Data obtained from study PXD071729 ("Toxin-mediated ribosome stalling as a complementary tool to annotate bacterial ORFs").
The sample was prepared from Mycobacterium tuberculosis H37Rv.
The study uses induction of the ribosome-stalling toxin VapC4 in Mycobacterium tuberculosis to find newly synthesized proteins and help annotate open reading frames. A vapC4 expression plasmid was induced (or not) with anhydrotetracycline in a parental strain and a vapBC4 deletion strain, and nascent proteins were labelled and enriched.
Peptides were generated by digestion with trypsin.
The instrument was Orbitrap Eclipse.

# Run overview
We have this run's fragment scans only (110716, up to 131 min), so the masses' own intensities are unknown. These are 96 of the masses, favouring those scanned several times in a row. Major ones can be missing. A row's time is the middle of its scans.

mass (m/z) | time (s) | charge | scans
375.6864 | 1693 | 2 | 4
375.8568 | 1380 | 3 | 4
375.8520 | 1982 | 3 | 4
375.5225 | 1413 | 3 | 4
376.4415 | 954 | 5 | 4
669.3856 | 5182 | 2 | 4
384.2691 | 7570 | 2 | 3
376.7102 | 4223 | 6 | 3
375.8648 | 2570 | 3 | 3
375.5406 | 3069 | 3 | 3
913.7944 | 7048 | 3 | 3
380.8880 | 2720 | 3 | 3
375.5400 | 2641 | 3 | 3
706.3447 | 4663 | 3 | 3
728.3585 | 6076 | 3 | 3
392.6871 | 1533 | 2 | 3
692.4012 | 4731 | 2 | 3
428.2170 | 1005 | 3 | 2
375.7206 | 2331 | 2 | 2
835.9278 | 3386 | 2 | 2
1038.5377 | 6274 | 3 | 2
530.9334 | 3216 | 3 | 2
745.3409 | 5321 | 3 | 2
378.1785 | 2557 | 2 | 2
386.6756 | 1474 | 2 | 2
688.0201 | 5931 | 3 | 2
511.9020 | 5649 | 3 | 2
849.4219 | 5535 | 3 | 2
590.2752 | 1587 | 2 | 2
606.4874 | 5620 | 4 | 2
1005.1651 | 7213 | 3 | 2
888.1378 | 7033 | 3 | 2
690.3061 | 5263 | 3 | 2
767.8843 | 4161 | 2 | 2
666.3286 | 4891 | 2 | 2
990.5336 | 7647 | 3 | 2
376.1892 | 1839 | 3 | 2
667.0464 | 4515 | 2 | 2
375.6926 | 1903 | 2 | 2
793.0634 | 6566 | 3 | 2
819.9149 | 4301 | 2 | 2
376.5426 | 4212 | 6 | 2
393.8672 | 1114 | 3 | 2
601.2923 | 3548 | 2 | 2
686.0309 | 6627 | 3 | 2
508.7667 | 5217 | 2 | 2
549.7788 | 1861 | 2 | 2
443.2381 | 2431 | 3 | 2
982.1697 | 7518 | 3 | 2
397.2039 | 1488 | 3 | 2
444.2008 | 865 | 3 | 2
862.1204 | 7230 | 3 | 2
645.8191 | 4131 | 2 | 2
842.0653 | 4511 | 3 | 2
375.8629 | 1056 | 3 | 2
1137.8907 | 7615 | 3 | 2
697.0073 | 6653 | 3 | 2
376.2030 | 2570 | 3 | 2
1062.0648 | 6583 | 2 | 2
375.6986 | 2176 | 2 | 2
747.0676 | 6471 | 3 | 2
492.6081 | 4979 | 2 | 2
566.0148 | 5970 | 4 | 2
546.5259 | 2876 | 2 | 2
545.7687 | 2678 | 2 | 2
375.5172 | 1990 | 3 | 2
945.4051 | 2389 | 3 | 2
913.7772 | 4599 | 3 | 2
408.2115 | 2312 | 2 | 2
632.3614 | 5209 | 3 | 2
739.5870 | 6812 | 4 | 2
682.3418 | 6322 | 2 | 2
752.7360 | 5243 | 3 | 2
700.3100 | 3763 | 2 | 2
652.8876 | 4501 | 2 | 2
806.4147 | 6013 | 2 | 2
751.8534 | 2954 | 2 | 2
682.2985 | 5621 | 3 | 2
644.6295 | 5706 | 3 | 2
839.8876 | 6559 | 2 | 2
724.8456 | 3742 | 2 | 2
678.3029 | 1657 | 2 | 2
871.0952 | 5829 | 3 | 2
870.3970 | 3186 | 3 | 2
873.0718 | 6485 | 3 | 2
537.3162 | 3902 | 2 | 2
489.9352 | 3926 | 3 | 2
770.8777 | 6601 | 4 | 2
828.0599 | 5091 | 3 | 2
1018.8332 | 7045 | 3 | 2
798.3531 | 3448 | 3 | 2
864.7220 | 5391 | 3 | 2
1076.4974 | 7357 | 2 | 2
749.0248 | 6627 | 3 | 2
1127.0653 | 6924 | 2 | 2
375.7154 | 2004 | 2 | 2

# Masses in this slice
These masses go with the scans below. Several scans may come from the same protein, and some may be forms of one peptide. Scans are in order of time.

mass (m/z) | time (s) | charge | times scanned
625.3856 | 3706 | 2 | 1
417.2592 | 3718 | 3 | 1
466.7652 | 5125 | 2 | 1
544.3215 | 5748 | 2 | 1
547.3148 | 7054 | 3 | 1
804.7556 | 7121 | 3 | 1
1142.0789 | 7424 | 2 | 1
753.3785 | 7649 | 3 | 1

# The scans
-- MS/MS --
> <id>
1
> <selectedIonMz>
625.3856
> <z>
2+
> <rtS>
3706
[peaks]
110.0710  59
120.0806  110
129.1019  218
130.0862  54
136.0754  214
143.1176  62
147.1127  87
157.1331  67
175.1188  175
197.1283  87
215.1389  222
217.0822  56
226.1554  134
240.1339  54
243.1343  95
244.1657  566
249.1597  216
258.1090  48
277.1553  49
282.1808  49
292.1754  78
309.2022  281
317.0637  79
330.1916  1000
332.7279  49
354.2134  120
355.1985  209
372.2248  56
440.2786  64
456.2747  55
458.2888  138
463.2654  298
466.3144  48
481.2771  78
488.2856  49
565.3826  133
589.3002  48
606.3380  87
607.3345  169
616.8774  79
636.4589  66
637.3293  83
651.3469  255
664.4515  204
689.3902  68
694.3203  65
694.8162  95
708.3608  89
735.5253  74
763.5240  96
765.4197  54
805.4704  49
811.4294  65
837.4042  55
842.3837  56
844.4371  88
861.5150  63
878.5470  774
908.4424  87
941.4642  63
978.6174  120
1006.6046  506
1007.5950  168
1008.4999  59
Ranked matches:
* RLPVVVVDQPK: 0.99
Source protein: HTH-type transcriptional regulator Rv3575c (Rv3575c, P96857)
Fragment ions:
ion	m/z
y(1)	147.1127
y(2)	244.1657
y(3)	372.2248
b(4)	466.3144
b(5)	565.3826
b(6)	664.4515
b(6)^2	332.7279
b(7)	763.5240
b(8)	878.5470
b(9)	1006.6046
y(1)-H2O	129.1019
y(1)-NH3	130.0862
y(2)-H2O	226.1554
y(3)-H2O	354.2134
y(3)-NH3	355.1985
b(8)-NH3	861.5150
a(6)	636.4589
a(7)	735.5253
a(9)	978.6174
precursor-NH3^2	616.8774

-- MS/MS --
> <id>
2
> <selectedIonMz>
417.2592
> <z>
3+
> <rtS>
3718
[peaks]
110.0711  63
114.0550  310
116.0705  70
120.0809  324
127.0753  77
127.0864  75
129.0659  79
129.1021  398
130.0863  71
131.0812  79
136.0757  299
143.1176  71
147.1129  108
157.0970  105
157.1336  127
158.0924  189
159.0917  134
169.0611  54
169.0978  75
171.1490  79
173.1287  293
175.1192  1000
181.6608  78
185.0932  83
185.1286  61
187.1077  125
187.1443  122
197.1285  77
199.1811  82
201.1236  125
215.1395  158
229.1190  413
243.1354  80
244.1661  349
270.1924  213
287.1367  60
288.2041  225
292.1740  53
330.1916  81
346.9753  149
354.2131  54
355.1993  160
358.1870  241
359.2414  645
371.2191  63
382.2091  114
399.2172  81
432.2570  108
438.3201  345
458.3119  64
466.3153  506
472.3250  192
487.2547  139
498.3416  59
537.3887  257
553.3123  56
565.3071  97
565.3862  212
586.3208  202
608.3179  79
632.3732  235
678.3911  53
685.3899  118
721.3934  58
The same neutral mass as scan 1, in a different charge state and at about the same time. The peaks in common include that scan's b(4), b(5), y(1) and y(2).
Ranked matches:
* RLPVVVVDQPK: 0.99
Source protein: HTH-type transcriptional regulator Rv3575c (Rv3575c, P96857)
Fragment ions:
ion	m/z
y(1)	147.1129
y(2)	244.1661
y(4)	487.2547
y(5)	586.3208
y(6)	685.3899
b(2)	270.1924
b(4)	466.3153
b(5)	565.3862
y(1)-H2O	129.1021
y(1)-NH3	130.0863
y(3)-H2O	354.2131
y(3)-NH3	355.1993
b(2)-NH3^2	127.0864
b(3)-H2O^2	175.1192
a(4)	438.3201
a(5)	537.3887

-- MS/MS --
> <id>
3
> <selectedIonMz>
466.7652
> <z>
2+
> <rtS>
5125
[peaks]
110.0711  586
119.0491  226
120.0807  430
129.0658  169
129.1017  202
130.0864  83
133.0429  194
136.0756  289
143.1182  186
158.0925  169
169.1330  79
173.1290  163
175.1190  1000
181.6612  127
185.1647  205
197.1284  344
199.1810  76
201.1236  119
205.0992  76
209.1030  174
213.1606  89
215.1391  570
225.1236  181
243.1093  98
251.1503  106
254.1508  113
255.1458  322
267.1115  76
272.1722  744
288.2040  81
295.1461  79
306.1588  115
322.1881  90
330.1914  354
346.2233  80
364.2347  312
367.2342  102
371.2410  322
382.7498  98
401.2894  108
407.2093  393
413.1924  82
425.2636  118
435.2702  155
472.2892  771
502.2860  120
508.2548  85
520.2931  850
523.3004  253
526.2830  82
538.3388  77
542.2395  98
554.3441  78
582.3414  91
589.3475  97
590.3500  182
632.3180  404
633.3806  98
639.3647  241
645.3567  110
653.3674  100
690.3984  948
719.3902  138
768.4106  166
Ranked matches:
* ELGLLTMR: 0.99
Source protein: HTH-type transcriptional regulator Rv3575c (Rv3575c, P96857)
Fragment ions:
ion	m/z
y(1)	175.1190
y(2)	306.1588
y(3)	407.2093
y(4)	520.2931
y(5)	633.3806
y(6)	690.3984
y(1)-NH3	158.0925
y(4)-H2O	502.2860
b(2)-H2O	225.1236
a(2)	215.1391
Looks chimeric with: LLHAFGEC(+57.02)TVPR, charge 3, m/z 467.24; its peaks: y(2) 272.1722, b(3) 364.2347, y(3) 371.2410, b(4) 435.2702, y(4) 472.2892, b(5) 582.3414, y(5) 632.3180, b(6) 639.3647, b(7) 768.4106

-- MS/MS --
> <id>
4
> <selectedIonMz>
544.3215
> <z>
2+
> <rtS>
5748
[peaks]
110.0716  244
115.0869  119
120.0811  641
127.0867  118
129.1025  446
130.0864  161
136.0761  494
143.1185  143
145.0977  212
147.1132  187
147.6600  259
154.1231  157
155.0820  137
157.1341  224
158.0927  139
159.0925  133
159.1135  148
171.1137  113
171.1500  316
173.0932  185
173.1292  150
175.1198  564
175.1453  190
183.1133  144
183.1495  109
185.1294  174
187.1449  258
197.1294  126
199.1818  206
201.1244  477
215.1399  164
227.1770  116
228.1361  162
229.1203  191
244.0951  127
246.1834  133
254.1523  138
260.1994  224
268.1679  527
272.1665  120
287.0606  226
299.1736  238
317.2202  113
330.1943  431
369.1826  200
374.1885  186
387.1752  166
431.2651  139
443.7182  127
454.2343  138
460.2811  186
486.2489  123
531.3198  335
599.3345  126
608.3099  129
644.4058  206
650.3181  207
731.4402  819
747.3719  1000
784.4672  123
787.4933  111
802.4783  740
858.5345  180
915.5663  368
Ranked matches:
* ATLASLAAELK: 0.99
Source protein: HTH-type transcriptional regulator Rv3575c (Rv3575c, P96857)
Fragment ions:
ion	m/z
y(1)	147.1132
y(2)	260.1994
y(4)	460.2811
y(5)	531.3198
y(6)	644.4058
y(7)	731.4402
y(8)	802.4783
y(9)	915.5663
b(2)	173.0932
y(1)-H2O	129.1025
y(1)-NH3	130.0864
y(8)-H2O	784.4672
b(2)-H2O	155.0820
b(3)-H2O	268.1679
a(2)	145.0977

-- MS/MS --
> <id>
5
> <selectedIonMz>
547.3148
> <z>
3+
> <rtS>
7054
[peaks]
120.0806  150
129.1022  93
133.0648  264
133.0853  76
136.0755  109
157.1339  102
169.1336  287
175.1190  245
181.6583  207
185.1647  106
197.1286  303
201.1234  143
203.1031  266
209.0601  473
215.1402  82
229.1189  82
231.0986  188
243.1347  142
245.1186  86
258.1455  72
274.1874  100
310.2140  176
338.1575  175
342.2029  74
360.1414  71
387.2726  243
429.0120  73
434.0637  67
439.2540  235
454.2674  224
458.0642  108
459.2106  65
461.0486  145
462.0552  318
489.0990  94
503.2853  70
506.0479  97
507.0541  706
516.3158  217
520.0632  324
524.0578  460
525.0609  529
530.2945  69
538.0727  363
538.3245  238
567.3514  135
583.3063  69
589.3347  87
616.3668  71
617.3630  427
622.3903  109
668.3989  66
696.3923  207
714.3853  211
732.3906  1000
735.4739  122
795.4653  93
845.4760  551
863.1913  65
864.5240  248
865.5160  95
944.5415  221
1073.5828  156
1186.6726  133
Ranked matches:
* SGLPVIEVLDTELVR: 0.99
Source protein: HTH-type transcriptional regulator Rv3575c (Rv3575c, P96857)
Fragment ions:
ion	m/z
y(1)	175.1190
y(2)	274.1874
y(3)	387.2726
y(4)	516.3158
y(5)	617.3630
y(6)	732.3906
y(7)	845.4760
y(8)	944.5415
y(9)	1073.5828
y(10)	1186.6726
b(3)	258.1455
b(5)	454.2674
b(6)	567.3514
b(7)	696.3923
b(8)	795.4653
y(6)-H2O	714.3853
a(7)	668.3989
internal-LPV	310.2140
internal-VIE	342.2029
internal-PVIE	439.2540
internal-LDTE	459.2106
internal-PVIEV	538.3245

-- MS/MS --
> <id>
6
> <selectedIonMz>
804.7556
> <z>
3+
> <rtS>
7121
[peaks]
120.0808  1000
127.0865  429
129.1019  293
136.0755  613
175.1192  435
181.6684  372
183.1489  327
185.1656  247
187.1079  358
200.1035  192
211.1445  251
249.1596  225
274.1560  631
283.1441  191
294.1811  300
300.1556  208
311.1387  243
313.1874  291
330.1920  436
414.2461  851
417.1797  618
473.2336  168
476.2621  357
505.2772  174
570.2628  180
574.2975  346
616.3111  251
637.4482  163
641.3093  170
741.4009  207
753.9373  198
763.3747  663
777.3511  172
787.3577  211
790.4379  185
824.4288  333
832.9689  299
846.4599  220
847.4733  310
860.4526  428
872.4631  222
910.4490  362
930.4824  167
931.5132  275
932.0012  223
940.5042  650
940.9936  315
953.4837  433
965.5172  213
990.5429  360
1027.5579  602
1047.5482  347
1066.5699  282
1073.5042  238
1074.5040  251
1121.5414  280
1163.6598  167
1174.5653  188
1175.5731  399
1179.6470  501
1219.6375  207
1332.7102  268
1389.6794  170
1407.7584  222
Ranked matches:
* KAGAVGLVMAEPLTYFFSDPAAR with an M+1 precursor: 0.90
Source protein: HTH-type transcriptional regulator Rv3575c (Rv3575c, P96857)
Fragment ions:
ion	m/z
y(1)	175.1192
y(4)	414.2461
y(6)	616.3111
y(7)	763.3747
y(8)	910.4490
y(9)	1073.5042
y(10)	1174.5653
b(11)	1027.5579
b(3)-H2O^2	120.0808
b(11)-H2O^2	505.2772
internal-AGA	200.1035
imm(Y)	136.0755
y(9)+i	1074.5040
y(10)+i	1175.5731

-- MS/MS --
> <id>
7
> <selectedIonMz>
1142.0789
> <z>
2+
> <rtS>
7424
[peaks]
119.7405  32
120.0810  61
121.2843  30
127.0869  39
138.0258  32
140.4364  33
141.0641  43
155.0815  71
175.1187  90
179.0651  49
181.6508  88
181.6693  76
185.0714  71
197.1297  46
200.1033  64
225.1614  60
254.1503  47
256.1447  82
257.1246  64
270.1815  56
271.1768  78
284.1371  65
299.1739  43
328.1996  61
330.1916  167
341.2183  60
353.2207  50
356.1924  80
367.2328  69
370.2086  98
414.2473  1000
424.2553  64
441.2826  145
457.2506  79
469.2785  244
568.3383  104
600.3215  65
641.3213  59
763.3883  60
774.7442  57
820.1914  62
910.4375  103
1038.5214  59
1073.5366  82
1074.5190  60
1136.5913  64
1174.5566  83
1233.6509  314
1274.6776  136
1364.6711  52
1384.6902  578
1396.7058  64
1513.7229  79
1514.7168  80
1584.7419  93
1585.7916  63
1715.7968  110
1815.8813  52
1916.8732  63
Ranked matches:
* AGAVGLVMAEPLTYFFSDPAAR: 0.99
Source protein: HTH-type transcriptional regulator Rv3575c (Rv3575c, P96857)
Fragment ions:
ion	m/z
y(1)	175.1187
y(4)	414.2473
y(7)	763.3883
y(8)	910.4375
y(10)	1174.5566
y(12)	1384.6902
y(13)	1513.7229
y(14)	1584.7419
y(15)	1715.7968
b(3)	200.1033
b(4)	299.1739
b(5)	356.1924
b(6)	469.2785
b(7)	568.3383
a(4)	271.1768
a(5)	328.1996
a(6)	441.2826
internal-VGL	270.1815
internal-AVGL	341.2183
imm(F)	120.0810
y(13)+i	1514.7168

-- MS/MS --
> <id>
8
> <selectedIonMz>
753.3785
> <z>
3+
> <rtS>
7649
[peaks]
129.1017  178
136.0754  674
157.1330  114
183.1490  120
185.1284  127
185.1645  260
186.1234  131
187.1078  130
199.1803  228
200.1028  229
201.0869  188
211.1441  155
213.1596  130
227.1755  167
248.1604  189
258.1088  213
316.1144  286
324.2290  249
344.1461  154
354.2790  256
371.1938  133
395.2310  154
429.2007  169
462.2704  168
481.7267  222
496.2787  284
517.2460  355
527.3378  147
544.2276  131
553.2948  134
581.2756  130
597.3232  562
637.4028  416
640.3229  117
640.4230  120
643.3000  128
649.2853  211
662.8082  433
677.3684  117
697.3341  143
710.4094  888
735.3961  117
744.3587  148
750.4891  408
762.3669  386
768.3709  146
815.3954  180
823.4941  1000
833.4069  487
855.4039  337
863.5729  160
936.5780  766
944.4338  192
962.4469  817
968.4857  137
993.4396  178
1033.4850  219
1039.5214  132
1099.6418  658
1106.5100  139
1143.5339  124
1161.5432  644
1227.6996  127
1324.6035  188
Ranked matches:
* LTALM(+15.99)C(+57.02)TADILALSAMDYLR: 0.90
Source protein: HTH-type transcriptional regulator Rv3575c (Rv3575c, P96857)
Fragment ions:
ion	m/z
y(5)	697.3341
y(6)	768.3709
y(7)	855.4039
y(8)	968.4857
y(9)	1039.5214
b(9)	993.4396
imm(Y)	136.0754
Looks chimeric with: TPTFSDLAEAQYLLLTTFTK, charge 3, m/z 754.06; its peaks: y(2) 248.1604, y(3) 395.2310, y(4) 496.2787, y(5) 597.3232, b(6) 649.2853, y(6) 710.4094, b(7) 762.3669, y(7) 823.4941, b(8) 833.4069, y(8) 936.5780, b(9) 962.4469, b(10) 1033.4850, y(9) 1099.6418, b(11) 1161.5432, y(10) 1227.6996, b(12) 1324.6035

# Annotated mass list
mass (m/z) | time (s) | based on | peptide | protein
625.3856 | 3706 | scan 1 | RLPVVVVDQPK | Rv3575c
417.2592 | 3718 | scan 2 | RLPVVVVDQPK | Rv3575c
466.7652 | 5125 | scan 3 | ELGLLTMR | Rv3575c
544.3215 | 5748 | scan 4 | ATLASLAAELK | Rv3575c
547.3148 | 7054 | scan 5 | SGLPVIEVLDTELVR | Rv3575c
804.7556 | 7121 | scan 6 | KAGAVGLVMAEPLTYFFSDPAAR with an M+1 precursor | Rv3575c
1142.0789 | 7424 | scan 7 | AGAVGLVMAEPLTYFFSDPAAR | Rv3575c
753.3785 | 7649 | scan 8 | LTALM(+15.99)C(+57.02)TADILALSAMDYLR | Rv3575c

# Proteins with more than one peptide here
- Scans 1, 2, 3, 4, 5, 6, 7 and 8: 7 peptides of HTH-type transcriptional regulator Rv3575c (Rv3575c, P96857). These scans cover residues 9-19, 66-88, 150-160, 190-197, 268-287 and 337-351 of its 359 residues.